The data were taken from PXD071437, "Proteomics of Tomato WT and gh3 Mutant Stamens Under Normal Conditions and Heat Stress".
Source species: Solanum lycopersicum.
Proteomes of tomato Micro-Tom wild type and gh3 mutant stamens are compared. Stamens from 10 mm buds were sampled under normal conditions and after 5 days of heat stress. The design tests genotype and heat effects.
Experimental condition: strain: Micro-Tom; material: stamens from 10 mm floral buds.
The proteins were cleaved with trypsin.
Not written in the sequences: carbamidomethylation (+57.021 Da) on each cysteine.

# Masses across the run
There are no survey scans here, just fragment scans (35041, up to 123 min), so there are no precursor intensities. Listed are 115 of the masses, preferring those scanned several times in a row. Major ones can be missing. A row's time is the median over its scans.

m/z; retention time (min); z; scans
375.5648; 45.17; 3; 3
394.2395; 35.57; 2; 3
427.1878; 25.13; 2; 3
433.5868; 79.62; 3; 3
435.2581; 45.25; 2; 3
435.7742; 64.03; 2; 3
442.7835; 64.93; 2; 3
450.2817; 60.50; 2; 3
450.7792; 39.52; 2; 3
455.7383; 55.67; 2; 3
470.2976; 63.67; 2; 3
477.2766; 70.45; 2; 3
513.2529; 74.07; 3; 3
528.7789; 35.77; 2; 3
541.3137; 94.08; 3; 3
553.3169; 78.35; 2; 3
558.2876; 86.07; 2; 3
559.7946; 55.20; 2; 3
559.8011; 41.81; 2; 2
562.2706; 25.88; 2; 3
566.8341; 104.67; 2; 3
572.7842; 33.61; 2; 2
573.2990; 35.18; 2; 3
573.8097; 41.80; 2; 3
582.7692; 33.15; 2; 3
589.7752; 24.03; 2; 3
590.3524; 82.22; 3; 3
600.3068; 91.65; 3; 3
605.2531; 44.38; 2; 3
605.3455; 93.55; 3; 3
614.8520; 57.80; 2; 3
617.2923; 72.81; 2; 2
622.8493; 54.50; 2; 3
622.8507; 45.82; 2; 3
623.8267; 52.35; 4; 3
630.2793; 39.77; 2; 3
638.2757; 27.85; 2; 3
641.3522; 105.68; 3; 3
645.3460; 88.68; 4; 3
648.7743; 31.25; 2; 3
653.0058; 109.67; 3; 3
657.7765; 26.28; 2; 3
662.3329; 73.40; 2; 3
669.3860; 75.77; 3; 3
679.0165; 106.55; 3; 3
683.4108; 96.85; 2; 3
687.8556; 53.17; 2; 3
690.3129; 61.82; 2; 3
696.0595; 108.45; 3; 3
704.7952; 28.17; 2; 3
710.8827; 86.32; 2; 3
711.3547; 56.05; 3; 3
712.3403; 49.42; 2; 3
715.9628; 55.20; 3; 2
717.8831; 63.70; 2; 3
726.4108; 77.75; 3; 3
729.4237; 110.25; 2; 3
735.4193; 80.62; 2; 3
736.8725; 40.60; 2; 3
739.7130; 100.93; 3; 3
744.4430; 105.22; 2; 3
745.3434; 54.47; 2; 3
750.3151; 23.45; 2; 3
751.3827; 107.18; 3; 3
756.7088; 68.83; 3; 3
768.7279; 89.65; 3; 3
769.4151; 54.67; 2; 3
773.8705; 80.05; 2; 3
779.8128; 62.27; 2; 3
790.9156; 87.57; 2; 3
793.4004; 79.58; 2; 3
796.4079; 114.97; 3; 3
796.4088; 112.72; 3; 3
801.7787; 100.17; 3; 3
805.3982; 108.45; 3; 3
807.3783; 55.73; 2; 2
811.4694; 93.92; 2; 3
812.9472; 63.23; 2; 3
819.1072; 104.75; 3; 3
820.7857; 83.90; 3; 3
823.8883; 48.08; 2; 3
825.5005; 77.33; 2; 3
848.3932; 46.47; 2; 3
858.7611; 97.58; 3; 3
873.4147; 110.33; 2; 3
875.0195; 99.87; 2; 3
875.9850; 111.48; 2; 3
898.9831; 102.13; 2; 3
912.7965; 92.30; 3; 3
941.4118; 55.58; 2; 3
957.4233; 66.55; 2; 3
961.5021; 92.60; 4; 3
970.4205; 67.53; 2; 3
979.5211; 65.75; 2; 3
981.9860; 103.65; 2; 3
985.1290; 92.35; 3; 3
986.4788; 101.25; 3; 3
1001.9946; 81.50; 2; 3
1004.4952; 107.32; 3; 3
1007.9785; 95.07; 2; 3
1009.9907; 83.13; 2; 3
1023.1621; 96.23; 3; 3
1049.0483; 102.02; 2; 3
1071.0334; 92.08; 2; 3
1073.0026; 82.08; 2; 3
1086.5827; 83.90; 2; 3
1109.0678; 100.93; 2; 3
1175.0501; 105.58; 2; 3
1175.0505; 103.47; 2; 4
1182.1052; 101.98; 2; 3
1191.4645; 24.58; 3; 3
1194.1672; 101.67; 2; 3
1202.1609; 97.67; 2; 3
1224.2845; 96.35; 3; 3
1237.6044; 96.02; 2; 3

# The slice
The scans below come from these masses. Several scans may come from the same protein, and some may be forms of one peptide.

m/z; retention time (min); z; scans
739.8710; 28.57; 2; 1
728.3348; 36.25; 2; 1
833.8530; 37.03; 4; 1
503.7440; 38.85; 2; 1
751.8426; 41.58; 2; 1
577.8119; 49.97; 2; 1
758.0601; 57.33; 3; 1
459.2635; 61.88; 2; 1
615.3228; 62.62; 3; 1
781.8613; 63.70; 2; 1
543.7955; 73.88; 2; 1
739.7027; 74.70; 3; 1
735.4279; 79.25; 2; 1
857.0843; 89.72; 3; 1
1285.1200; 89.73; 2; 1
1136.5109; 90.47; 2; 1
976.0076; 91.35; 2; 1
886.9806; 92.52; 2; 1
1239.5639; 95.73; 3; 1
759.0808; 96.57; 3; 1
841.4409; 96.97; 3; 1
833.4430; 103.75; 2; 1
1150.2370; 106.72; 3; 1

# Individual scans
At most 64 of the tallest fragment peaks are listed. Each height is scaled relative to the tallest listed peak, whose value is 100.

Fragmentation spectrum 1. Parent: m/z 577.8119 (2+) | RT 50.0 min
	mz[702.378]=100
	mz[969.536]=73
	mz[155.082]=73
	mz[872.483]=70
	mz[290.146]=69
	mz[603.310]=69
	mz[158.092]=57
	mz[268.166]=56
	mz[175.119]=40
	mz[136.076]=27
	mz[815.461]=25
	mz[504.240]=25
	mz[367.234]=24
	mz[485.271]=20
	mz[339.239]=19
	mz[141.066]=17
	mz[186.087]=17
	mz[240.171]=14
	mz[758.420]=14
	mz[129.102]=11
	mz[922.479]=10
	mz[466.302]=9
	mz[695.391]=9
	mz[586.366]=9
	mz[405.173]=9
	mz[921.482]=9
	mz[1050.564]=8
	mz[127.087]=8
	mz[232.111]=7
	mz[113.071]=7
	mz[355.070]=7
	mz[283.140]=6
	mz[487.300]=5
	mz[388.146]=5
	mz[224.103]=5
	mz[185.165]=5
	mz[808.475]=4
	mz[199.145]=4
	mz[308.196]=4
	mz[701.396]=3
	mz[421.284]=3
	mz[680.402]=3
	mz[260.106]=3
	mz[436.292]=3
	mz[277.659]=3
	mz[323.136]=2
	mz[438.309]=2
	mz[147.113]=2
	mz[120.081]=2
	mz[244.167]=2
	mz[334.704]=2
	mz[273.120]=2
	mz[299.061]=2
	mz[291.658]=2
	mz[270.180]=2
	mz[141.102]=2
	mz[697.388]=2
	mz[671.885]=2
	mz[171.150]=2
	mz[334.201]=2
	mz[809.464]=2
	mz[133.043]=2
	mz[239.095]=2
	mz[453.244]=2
Fragment matches:
702.38	y6
969.54	y9
155.08	internal PG
872.48	y8
290.15	y2
603.31	y5
158.09	a2
268.17	internal PGI
175.12	y1
815.46	y7
504.24	y4
367.23	internal PGIV
485.27	y9(2+)
186.09	b2
466.30	internal PGIVV
405.17	y3
127.09	internal PG-CO
283.14	b3
388.15	y3-NH3
199.15	internal VV
323.14	b4-NH3
273.12	y2-NH3
270.18	internal GIV
171.15	internal VV-CO
453.24	b5
First choice: NAPGIVVVDDR
Certainty: almost certain, 99%

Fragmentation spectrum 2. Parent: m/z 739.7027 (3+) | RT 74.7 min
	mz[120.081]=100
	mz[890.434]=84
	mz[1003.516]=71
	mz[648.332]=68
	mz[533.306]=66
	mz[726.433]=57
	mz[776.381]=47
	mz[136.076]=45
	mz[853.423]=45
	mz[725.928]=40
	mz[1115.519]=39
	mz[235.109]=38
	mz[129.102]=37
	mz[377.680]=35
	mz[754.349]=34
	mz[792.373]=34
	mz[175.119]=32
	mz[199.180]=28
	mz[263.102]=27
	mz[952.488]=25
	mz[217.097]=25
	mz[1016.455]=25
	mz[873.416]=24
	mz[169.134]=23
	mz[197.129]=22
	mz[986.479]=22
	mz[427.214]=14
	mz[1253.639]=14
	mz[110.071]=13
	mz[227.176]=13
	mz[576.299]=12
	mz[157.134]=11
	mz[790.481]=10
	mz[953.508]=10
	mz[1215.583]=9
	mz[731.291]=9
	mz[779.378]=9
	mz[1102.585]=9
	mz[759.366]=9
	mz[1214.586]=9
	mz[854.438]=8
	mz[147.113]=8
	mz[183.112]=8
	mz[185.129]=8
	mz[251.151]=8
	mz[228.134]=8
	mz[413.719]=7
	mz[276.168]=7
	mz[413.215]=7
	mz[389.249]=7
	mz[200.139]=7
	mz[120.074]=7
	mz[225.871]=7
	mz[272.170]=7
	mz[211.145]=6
Fragment matches:
120.08	Imm-F
890.43	y8
1003.52	y9
648.33	y6
533.31	y5
776.38	y7
136.08	Imm-Y
1115.52	b9
235.11	a2
754.35	internal PYEHLN
175.12	y1
263.10	b2
1016.46	b8
873.42	y8-NH3
110.07	Imm-H
1215.58	b10 isotope
1102.59	y10
759.37	y7-NH3
1214.59	b10
251.15	internal HL
228.13	internal LN
276.17	y2
389.25	y3
200.14	internal LN-CO
First choice: FDPYEHLNVVLNQDGSITR
Certainty: almost certain, 99%

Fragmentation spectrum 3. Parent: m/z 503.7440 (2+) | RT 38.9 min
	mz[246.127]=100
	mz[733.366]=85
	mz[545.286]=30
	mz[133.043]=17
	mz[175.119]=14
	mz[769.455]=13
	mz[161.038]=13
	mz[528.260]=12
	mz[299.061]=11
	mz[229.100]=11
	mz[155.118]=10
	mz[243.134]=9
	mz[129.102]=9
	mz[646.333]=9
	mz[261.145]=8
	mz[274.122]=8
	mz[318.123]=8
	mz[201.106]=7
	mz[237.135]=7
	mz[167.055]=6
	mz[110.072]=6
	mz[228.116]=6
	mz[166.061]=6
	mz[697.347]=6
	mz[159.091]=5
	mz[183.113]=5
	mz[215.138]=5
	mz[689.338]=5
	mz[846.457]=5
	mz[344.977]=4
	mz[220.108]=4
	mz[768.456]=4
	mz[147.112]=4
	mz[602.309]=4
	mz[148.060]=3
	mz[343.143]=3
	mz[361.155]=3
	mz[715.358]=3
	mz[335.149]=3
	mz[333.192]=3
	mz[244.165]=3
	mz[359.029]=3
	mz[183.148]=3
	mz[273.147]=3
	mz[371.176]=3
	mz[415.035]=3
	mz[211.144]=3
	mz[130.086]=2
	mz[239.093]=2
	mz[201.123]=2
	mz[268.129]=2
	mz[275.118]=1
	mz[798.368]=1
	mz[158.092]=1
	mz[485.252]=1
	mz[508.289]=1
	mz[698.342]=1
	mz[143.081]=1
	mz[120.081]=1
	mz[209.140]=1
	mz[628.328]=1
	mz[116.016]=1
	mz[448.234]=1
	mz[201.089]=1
Fragment matches:
246.13	a2
733.37	y6
545.29	y4
133.04	a1
175.12	y1
528.26	y4-NH3
646.33	y5
274.12	b2
318.12	y2-NH3
183.11	internal IS-H2O
846.46	y7
343.14	b3-H2O
361.16	b3
715.36	y6-H2O
335.15	y2
183.15	internal PI-CO
273.15	y4(2+)
371.18	internal PIC
211.14	internal PI
201.12	internal IS
158.09	y1-NH3
628.33	y5-H2O
448.23	y3
First choice: CISTPICR
Certainty: almost certain, 99%

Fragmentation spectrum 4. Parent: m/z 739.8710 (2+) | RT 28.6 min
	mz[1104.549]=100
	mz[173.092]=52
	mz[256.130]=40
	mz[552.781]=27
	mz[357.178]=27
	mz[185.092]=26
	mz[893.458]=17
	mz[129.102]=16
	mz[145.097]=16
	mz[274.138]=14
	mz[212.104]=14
Fragment matches:
1104.55	y11
173.09	b2
256.13	b3-H2O
552.78	y11(2+)
357.18	b4-H2O
893.46	y9
129.10	y1-H2O
145.10	a2
274.14	b3
212.10	internal PN
First choice: TATTPNSTEVAATSK
Certainty: highly likely, 90%

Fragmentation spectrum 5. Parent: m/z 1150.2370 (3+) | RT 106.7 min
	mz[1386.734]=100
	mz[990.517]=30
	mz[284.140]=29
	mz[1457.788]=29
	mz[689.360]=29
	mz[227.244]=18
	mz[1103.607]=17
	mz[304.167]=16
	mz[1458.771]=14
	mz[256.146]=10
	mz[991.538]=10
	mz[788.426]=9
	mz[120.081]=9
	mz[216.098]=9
Fragment matches:
1386.73	y13
990.52	y10
284.14	internal PW
1457.79	y14
689.36	y7
1103.61	y11
304.17	b3
256.15	internal PW-CO
788.43	y8
120.08	Imm-F
216.10	internal TN
First choice: GVFVSSSAGNDGPNGMSVTNLAPWLTTVGAGTIDR
Certainty: about even, 60%

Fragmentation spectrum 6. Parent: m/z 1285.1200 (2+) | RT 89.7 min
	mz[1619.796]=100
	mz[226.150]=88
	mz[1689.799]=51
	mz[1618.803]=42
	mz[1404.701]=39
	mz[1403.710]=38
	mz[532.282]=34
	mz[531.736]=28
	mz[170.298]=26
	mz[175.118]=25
Fragment matches:
1689.80	y17
1618.80	y16
1403.71	y13
532.28	y4
175.12	y1
First choice: MVVSTYQAASGAGAAAMEELVQQTR
Certainty: about even, 60%

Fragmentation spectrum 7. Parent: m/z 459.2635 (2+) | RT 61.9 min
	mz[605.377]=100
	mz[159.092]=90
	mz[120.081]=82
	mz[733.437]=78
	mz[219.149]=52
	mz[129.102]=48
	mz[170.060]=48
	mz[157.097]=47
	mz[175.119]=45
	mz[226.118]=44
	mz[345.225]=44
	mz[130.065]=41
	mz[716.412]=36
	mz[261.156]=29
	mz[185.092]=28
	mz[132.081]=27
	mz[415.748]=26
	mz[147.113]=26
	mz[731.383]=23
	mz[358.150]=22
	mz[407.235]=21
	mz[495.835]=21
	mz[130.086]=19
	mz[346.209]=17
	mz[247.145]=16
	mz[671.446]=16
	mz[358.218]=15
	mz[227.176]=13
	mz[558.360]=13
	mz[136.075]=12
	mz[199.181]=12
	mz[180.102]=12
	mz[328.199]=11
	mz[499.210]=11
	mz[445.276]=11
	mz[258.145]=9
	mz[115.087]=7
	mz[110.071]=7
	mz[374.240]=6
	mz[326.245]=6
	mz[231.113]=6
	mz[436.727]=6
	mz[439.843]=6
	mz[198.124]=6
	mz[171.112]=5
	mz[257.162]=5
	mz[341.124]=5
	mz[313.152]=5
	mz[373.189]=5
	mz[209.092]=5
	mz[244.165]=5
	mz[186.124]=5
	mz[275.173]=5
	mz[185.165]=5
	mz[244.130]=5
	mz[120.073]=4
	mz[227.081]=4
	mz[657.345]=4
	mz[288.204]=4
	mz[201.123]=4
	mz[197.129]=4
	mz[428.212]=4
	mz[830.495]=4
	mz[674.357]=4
Fragment matches:
605.38	y5
120.08	Imm-F
733.44	y6
157.10	a2
175.12	y1
226.12	internal PQ
345.23	y3
716.41	y6-NH3
185.09	b2
415.75	y7(2+)
407.24	y7-NH3(2+)
328.20	y3-NH3
198.12	internal PQ-CO
171.11	internal LG
313.15	b3
373.19	internal PQF
288.20	y2
830.50	y7
First choice: SPQFLGLR
Certainty: almost certain, 99%
Likely interfering peptide: FVIIVAQK (2+, m/z 459.29): y1 147.11, b2 247.15, y2 275.17, y3 346.21, y4 445.28, y5 558.36, y6 671.45

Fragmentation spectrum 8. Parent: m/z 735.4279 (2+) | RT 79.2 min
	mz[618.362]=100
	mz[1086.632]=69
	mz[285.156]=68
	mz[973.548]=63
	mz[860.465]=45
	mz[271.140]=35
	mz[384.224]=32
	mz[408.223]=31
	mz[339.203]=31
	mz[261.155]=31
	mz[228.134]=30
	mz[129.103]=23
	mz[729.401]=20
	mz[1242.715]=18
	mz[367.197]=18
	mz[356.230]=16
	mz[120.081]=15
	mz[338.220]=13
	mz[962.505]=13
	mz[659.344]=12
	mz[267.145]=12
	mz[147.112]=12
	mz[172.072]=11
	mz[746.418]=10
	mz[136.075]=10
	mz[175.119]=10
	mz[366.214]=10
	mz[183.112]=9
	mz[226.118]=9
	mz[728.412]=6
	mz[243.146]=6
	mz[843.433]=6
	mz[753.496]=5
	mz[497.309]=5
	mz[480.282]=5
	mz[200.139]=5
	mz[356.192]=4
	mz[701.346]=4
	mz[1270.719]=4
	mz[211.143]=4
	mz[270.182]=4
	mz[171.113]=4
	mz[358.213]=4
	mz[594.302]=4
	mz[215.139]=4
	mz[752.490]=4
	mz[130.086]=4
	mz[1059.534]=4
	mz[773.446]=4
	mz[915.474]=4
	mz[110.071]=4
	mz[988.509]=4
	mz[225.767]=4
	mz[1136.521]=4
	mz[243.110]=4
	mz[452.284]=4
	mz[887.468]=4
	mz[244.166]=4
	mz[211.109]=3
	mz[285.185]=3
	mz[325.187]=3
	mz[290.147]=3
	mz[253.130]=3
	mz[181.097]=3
Fragment matches:
618.36	y6
1086.63	y10
285.16	b3
973.55	y9
860.47	y8
271.14	internal NGV
384.22	b4
408.22	y4
339.20	internal QPL
261.16	y3
228.13	b2
129.10	y1-H2O
1242.72	y12
367.20	b4-NH3
356.23	a4
120.08	Imm-F
267.15	b3-H2O
147.11	y1
172.07	internal NG
746.42	y7
366.21	b4-H2O
226.12	internal QP
243.15	y3-H2O
843.43	y8-NH3
497.31	b5
480.28	b5-NH3
200.14	a2
356.19	internal LNQ
211.14	internal PL
270.18	internal GVI
358.21	internal PLF
130.09	y1-NH3
243.11	internal NQ
211.11	b2-NH3
First choice: INGVILNQPLFGGK
Certainty: almost certain, 98%

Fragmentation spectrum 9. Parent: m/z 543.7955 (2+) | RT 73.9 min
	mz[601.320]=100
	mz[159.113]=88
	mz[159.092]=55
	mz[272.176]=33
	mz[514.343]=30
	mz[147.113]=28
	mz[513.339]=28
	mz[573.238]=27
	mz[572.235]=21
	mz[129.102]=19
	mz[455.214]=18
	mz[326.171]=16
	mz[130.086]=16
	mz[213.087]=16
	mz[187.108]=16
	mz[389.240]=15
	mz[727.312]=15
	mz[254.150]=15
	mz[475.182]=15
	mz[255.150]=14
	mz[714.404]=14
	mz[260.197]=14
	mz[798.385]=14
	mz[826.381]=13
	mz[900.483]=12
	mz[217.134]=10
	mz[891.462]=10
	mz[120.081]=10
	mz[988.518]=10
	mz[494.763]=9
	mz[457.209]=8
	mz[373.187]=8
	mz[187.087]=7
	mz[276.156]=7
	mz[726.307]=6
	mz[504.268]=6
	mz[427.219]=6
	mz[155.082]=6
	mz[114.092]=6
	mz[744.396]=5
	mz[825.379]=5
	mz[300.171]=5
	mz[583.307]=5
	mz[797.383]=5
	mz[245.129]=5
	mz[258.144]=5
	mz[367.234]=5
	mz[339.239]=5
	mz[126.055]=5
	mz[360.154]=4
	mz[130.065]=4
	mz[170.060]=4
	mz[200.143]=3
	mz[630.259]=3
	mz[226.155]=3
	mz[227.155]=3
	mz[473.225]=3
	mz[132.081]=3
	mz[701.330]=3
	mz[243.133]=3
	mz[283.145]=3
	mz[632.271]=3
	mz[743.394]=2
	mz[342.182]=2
Fragment matches:
601.32	y5
159.11	a2
159.09	Imm-W
272.18	internal WI-CO
147.11	y1
129.10	y1-H2O
455.21	internal PDLE
326.17	internal IPD
130.09	y1-NH3
213.09	internal PD
187.11	b2
389.24	y3
714.40	y6
900.48	y7
373.19	b3
276.16	y2
504.27	y4
300.17	internal WI
583.31	y5-H2O
258.14	y2-H2O
243.13	internal LE
First choice: SVWIPDLEK
Certainty: almost certain, 99%

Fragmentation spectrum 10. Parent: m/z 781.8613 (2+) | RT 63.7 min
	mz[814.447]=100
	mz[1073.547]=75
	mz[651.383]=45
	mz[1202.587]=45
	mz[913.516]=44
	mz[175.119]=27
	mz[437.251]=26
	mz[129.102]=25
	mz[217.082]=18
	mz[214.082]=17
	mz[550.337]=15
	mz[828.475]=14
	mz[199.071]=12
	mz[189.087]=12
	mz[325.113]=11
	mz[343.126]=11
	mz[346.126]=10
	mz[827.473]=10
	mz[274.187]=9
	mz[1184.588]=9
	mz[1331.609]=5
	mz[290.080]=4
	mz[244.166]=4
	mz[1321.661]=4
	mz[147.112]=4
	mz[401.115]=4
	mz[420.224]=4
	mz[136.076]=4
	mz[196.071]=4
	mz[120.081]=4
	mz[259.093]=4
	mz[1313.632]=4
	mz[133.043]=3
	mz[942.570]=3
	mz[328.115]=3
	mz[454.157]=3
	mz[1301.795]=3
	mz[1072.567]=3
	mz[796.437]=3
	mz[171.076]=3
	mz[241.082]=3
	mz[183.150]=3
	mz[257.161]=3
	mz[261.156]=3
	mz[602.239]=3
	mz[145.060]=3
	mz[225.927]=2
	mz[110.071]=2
Fragment matches:
814.45	y6
1073.55	y8
651.38	y5
1202.59	y9
913.52	y7
175.12	y1
437.25	y3
217.08	internal SE
214.08	b3-H2O
550.34	y4
199.07	internal SE-H2O
189.09	internal SE-CO
343.13	b4-H2O
346.13	internal SEE
274.19	y2
1184.59	y9-H2O
290.08	internal EC
420.22	y3-NH3
136.08	Imm-Y
259.09	internal EE
1313.63	y10-H2O
133.04	Imm-C(cam)
328.12	internal SEE-H2O
796.44	y6-H2O
241.08	internal EE-H2O
257.16	y2-NH3
145.06	b2
First choice: GSSEECVYTLYVR
Certainty: almost certain, 99%

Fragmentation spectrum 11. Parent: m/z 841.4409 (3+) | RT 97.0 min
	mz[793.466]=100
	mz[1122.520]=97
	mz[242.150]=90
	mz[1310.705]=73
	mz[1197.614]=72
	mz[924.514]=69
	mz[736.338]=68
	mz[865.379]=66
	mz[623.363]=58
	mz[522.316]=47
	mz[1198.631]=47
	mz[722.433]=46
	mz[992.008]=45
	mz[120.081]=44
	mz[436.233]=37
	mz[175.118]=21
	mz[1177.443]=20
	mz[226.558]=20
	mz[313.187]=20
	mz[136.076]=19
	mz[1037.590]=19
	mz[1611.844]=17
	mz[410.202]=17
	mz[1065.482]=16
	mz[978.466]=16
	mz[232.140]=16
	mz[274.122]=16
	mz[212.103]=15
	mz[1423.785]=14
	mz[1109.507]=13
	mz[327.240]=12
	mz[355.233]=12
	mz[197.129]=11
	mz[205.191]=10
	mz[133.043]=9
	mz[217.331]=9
Fragment matches:
793.47	y7
242.15	b3
1310.71	y11
1197.61	y10
924.51	y8
623.36	y5
522.32	y4
722.43	y6
992.01	y17(2+)
175.12	y1
1037.59	y9
1611.84	y14
274.12	internal IC
212.10	internal NP
1423.79	y12
327.24	a4
355.23	b4
133.04	Imm-C(cam)
First choice: GALIANPNCSTIICLMAVTPLHR
Certainty: almost certain, 99%
Likely interfering peptide: SGAFGSYNYDDLIGSLEGNEGFGR (3+, m/z 842.38): y2 232.14, y4 436.23, y7 736.34, y8 865.38, y9 978.47, y11 1122.52, b11 1177.44

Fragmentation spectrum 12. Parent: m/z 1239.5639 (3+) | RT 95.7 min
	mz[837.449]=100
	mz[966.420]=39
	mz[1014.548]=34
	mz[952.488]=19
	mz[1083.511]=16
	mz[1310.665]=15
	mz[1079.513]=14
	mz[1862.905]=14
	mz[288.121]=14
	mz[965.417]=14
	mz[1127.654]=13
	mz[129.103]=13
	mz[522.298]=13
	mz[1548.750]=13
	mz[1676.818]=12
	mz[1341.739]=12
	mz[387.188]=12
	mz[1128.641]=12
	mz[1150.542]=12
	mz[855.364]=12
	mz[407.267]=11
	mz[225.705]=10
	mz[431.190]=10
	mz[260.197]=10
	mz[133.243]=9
Fragment matches: none
First choice: no reliable match

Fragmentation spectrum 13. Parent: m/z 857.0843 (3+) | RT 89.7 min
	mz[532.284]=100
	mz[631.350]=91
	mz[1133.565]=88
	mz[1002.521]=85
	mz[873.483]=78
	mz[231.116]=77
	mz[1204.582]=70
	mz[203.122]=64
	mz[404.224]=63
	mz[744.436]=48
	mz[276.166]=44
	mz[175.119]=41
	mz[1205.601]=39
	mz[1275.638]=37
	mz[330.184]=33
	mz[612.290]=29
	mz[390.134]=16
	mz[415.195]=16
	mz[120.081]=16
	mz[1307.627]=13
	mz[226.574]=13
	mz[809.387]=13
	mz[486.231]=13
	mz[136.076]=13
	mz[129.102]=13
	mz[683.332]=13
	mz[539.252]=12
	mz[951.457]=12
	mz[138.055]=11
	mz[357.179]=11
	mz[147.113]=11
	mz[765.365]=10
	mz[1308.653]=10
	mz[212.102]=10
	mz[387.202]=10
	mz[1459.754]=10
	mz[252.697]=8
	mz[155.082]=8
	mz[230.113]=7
Fragment matches:
532.28	y4
631.35	y5
1133.57	y9
1002.52	y8
873.48	y7
231.12	b2
203.12	a2
404.22	y3
744.44	y6
276.17	y2
175.12	y1
1275.64	y11
330.18	b3
390.13	internal MEE
809.39	b7
136.08	Imm-Y
951.46	b9
212.10	internal QT-H2O
387.20	y3-NH3
230.11	internal QT
First choice: MVVSTYQAASGAGAAAMEELVQQTR
Certainty: almost certain, 99%

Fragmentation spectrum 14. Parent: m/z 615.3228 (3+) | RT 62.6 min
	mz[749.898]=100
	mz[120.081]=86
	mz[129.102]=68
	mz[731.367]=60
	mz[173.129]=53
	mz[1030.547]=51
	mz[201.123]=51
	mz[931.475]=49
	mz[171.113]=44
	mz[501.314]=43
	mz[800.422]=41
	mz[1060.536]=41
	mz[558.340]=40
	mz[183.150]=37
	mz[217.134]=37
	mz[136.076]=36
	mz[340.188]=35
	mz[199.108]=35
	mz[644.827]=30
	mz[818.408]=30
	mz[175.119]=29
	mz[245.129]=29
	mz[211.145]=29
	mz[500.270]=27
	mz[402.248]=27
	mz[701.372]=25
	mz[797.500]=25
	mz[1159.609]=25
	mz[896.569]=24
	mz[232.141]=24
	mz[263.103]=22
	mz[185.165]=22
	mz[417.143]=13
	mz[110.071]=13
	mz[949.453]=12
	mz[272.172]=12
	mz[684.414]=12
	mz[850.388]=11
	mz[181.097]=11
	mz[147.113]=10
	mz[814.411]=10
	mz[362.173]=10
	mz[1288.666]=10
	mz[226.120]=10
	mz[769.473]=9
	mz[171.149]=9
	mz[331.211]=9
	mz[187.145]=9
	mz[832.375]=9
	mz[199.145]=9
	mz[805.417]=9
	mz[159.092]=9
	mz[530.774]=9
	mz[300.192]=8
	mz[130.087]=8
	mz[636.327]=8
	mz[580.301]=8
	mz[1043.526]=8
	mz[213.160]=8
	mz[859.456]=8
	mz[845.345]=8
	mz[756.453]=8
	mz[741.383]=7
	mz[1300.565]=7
Fragment matches:
749.90	y14(2+)
120.08	Imm-F
731.37	y7
171.11	internal VA
501.31	y5
800.42	y15(2+)
1060.54	y10
183.15	internal PL-CO
217.13	a2
340.19	internal PLE
199.11	internal PT
644.83	y12(2+)
175.12	y1
245.13	b2
211.15	internal PL
500.27	y14(3+)
402.25	y4
701.37	y13(2+)
1159.61	y11
232.14	y2
181.10	internal PT-H2O
331.21	y3
530.77	y10(2+)
741.38	y14-NH3(2+)
First choice: FPTPLEVSNKDDVAVGR
Certainty: almost certain, 99%

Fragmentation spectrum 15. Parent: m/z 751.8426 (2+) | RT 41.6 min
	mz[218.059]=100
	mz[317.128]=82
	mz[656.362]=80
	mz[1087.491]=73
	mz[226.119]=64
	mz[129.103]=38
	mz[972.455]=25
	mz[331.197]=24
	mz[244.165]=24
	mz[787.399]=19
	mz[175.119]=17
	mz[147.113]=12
Fragment matches:
218.06	b2
317.13	b3
656.36	y6
1087.49	y11
129.10	y1-H2O
972.46	y10
331.20	y3
244.17	y2
147.11	y1
First choice: GCVVDSGGDPDISPK
Certainty: almost certain, 99%

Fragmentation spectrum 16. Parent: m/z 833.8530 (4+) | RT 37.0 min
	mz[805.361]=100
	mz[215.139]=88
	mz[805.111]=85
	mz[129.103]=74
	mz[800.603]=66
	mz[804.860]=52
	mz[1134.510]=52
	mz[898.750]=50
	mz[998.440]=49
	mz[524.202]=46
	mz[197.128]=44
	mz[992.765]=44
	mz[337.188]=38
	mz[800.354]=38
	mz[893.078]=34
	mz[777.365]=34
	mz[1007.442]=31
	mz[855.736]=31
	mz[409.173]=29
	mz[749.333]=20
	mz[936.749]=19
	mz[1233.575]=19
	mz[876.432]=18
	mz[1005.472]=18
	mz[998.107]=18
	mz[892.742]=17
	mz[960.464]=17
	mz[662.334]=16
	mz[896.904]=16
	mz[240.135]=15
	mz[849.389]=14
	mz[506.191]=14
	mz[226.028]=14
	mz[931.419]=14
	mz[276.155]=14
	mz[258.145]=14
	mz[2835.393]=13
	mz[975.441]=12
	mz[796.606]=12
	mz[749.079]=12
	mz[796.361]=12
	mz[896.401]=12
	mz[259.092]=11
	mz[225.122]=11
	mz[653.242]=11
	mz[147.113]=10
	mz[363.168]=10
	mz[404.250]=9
Fragment matches: none
First choice: unassigned

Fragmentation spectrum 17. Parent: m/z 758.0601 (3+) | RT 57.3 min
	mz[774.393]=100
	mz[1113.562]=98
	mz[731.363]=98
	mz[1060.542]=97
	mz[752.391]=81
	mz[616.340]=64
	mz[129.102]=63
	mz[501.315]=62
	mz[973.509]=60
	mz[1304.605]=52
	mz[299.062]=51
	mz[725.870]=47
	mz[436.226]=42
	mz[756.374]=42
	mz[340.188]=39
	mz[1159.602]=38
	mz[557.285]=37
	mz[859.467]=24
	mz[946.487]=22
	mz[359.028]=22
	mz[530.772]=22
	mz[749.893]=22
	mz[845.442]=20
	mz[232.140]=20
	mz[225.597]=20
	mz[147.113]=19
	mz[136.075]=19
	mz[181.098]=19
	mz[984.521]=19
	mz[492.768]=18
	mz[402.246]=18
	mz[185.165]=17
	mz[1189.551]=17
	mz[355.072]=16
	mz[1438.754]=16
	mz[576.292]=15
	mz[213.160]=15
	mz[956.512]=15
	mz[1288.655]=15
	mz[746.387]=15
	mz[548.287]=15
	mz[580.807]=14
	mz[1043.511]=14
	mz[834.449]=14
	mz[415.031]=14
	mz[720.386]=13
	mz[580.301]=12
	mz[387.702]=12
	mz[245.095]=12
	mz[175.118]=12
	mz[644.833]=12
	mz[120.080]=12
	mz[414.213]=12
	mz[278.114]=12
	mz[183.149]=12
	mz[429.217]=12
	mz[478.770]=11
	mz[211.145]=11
Compared with scan 14, the neutral mass is about 428.21 Da heavier. Shared peaks include that scan's y4, y5, y7, y10, y10(2+), y11, y12(2+) and y14(2+).
Fragment matches:
774.39	b7
1113.56	b10
731.36	y7
1060.54	y10
752.39	prec-NH3(3+)
616.34	y6
501.32	y5
973.51	y9
436.23	b8(2+)
756.37	b7-H2O
340.19	internal PLE
1159.60	y11
557.29	b10(2+)
859.47	y8
530.77	y10(2+)
749.89	y14(2+)
232.14	y2
984.52	b9
492.77	b9(2+)
402.25	y4
576.29	b5
1288.66	y12
548.29	b10-H2O(2+)
580.81	y11(2+) isotope
1043.51	y10-NH3
580.30	y11(2+)
387.70	b7(2+)
175.12	y1
644.83	y12(2+)
120.08	Imm-F
183.15	internal PL-CO
429.22	b4
211.15	internal PL
First choice: ASNRFPTPLEVSNKDDVAVGR
Certainty: almost certain, 99%

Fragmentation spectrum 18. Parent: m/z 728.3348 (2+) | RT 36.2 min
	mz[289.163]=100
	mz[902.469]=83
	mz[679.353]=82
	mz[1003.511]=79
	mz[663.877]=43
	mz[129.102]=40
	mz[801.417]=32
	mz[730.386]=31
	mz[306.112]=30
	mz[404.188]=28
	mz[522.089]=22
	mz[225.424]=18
Fragment matches:
289.16	y2
902.47	y8
1003.51	y9
801.42	y7
730.39	y6
306.11	b3
404.19	y3
First choice: SAM[Oxidation]M[Oxidation]TTANLVDNR
Certainty: almost certain, 99%

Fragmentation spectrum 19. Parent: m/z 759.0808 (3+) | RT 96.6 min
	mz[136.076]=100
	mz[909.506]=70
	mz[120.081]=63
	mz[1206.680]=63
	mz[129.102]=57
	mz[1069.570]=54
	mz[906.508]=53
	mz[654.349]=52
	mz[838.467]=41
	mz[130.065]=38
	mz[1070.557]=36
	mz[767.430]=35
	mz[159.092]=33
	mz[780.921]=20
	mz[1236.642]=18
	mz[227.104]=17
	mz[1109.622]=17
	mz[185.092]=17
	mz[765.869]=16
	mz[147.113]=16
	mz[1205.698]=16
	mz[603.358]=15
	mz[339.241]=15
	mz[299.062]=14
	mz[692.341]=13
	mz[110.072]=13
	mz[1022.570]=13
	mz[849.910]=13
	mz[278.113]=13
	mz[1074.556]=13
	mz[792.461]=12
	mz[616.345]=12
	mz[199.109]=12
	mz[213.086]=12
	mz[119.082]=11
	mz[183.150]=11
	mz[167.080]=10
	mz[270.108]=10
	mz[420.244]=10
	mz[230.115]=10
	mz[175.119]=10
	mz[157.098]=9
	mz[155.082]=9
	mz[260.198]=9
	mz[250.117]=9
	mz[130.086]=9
Fragment matches:
136.08	Imm-Y
909.51	y9
120.08	Imm-F
1206.68	y12
129.10	y1-H2O
1069.57	b9
906.51	b8
654.35	y6
838.47	y8
767.43	y7
1236.64	b11-NH3
227.10	internal PE
1109.62	y11
185.09	internal PS
147.11	y1
339.24	b3
278.11	internal NY
792.46	b7
199.11	internal PE-CO
167.08	internal PS-H2O
420.24	y4
157.10	internal PS-CO
250.12	internal NY-CO
130.09	y1-NH3
First choice: KPLPENLNYPSIAALFSTATK
Certainty: almost certain, 99%

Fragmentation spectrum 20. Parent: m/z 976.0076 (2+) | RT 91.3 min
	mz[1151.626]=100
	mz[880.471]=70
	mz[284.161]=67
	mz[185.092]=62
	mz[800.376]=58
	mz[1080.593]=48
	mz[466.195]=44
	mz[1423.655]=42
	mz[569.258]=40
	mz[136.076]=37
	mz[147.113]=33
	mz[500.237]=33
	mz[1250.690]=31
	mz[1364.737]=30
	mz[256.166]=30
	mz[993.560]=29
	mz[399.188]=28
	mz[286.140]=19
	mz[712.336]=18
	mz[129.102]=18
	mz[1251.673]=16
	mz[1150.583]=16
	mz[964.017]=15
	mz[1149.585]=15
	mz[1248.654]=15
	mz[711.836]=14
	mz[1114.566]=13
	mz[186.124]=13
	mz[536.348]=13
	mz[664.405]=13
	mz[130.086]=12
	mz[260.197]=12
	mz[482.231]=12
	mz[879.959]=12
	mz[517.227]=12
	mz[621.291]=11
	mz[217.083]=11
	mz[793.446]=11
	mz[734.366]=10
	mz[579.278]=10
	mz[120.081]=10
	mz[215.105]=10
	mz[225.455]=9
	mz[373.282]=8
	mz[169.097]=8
Fragment matches: none
First choice: no peptide assigned

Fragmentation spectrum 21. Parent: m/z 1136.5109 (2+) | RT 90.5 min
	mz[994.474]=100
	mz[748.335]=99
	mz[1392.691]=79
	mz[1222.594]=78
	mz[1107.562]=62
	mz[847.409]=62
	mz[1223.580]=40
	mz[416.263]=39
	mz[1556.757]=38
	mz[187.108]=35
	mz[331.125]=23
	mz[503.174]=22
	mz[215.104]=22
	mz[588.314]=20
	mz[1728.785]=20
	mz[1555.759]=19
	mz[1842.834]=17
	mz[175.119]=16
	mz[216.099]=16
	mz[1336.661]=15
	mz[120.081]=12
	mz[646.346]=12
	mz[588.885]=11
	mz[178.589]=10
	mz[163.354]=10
Fragment matches:
994.47	y8
748.34	y6
1392.69	y12
1222.59	y10
1107.56	y9
847.41	y7
416.26	y3
187.11	a2
331.13	internal SQD
215.10	b2
588.31	y5
1555.76	y13
1842.83	y16
175.12	y1
216.10	internal SQ
120.08	Imm-F
First choice: DVSQDGDYGLDIFVCGDQIR
Certainty: almost certain, 99%

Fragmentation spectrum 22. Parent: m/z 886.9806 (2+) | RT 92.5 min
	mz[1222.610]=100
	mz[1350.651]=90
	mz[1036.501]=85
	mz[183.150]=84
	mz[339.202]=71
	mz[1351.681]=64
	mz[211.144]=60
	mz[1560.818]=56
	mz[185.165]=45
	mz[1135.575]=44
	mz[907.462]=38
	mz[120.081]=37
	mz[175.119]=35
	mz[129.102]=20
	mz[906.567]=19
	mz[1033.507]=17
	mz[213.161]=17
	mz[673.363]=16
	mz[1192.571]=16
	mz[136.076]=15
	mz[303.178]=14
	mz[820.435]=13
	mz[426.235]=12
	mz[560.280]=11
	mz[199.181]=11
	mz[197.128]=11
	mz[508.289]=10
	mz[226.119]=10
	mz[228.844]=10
Fragment matches:
1222.61	y10
1350.65	y11
1036.50	y8
183.15	internal IP-CO
339.20	internal PIQ
211.14	internal IP
1560.82	y13
185.17	a2
1135.58	y9
907.46	y7
120.08	Imm-F
175.12	y1
213.16	b2
673.36	y5
303.18	y2
820.44	y6
426.24	internal PIQS
560.28	y4
First choice: VIPIQSVESFIQEQR
Certainty: almost certain, 99%

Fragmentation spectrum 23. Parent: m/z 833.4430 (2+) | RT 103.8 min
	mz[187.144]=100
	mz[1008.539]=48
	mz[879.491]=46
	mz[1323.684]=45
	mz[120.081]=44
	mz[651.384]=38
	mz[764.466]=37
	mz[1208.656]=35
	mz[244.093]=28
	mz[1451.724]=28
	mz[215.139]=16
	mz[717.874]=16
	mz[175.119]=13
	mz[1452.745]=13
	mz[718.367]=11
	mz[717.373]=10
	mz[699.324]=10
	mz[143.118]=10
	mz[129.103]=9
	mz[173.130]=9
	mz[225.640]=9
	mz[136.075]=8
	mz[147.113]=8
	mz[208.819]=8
Fragment matches:
187.14	a2
1008.54	y8
879.49	y7
1323.68	y11
651.38	y5
764.47	y6
1208.66	y10
244.09	internal QD
1451.72	y12
215.14	b2
717.87	y12-H2O(2+) isotope
175.12	y1
717.37	y12-H2O(2+)
136.08	Imm-Y
First choice: TIQDSLEDISYLLR
Certainty: highly likely, 90%

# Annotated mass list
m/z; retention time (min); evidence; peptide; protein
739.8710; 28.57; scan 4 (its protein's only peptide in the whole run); TATTPNSTEVAATSK; Uncharacterized protein (A0A3Q7GFB0) (rests on one peptide)
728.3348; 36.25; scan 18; SAM[Oxidation]M[Oxidation]TTANLVDNR; Subtilisin-like protease SBT1.6 (A0A3Q7EU46)
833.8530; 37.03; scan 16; not assigned; -
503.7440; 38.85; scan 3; CISTPICR; PLAT domain-containing protein (A0A3Q7FNP2)
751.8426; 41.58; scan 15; GCVVDSGGDPDISPK; Transmembrane protein 53 (A0A3Q7F7H7)
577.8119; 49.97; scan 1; NAPGIVVVDDR; aspartate-semialdehyde dehydrogenase (A0A3Q7EQJ0)
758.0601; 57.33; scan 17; ASNRFPTPLEVSNKDDVAVGR; aspartate-semialdehyde dehydrogenase (A0A3Q7EQJ0)
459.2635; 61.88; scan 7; SPQFLGLR; Subtilisin-like protease SBT1.6 (A0A3Q7EU46)
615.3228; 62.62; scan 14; FPTPLEVSNKDDVAVGR; aspartate-semialdehyde dehydrogenase (A0A3Q7EQJ0)
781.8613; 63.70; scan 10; GSSEECVYTLYVR; PLAT domain-containing protein (A0A3Q7FNP2)
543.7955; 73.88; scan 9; SVWIPDLEK; PLAT domain-containing protein (A0A3Q7FNP2)
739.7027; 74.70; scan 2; FDPYEHLNVVLNQDGSITR; Alpha/beta hydrolase fold-3 domain-containing protein (A0A3Q7EL81)
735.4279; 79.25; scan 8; INGVILNQPLFGGK; Alpha/beta hydrolase fold-3 domain-containing protein (A0A3Q7EL81)
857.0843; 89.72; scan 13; MVVSTYQAASGAGAAAMEELVQQTR; aspartate-semialdehyde dehydrogenase (A0A3Q7EQJ0)
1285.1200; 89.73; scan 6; MVVSTYQAASGAGAAAMEELVQQTR (uncertain); aspartate-semialdehyde dehydrogenase (A0A3Q7EQJ0), if the peptide is right
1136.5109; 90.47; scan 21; DVSQDGDYGLDIFVCGDQIR; aspartate-semialdehyde dehydrogenase (A0A3Q7EQJ0)
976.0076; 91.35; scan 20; not assigned; -
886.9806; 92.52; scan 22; VIPIQSVESFIQEQR; Transmembrane protein 53 (A0A3Q7F7H7)
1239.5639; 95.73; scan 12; not assigned; -
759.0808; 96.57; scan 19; KPLPENLNYPSIAALFSTATK; Subtilisin-like protease SBT1.6 (A0A3Q7EU46)
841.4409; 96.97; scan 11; GALIANPNCSTIICLMAVTPLHR; aspartate-semialdehyde dehydrogenase (A0A3Q7EQJ0)
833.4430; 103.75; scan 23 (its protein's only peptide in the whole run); TIQDSLEDISYLLR; Uncharacterized protein (A0A3Q7J4Q2) (rests on one peptide)
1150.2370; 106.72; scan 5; GVFVSSSAGNDGPNGMSVTNLAPWLTTVGAGTIDR (uncertain); Subtilisin-like protease SBT1.6 (A0A3Q7EU46), if the peptide is right

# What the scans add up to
- Scans 1, 11, 13, 14, 17 and 21: 6 peptides of aspartate-semialdehyde dehydrogenase (LOC101258686, A0A3Q7EQJ0). These scans cover residues 168-190, 197-221, 312-343 and 347-366 of its 381 residues. Scan 6 may belong here too.
- Scans 2 and 8: 2 peptides of Alpha/beta hydrolase fold-3 domain-containing protein (LOC101255841, A0A3Q7EL81). These scans cover residues 4-22 and 191-204 of its 320 residues.
- Scans 3, 9 and 10: 3 peptides of PLAT domain-containing protein (LOC101263984, A0A3Q7FNP2). These scans cover residues 38-50, 74-82 and 107-114 of its 193 residues.
- Scans 7, 18 and 19: 3 peptides of Subtilisin-like protease SBT1.6 (A0A3Q7EU46). These scans cover residues 108-115, 575-587 and 657-677 of its 772 residues. Scan 5 may belong here too.
- Scans 15 and 22: 2 peptides of Transmembrane protein 53 (A0A3Q7F7H7). These scans cover residues 230-244 and 342-356 of its 403 residues.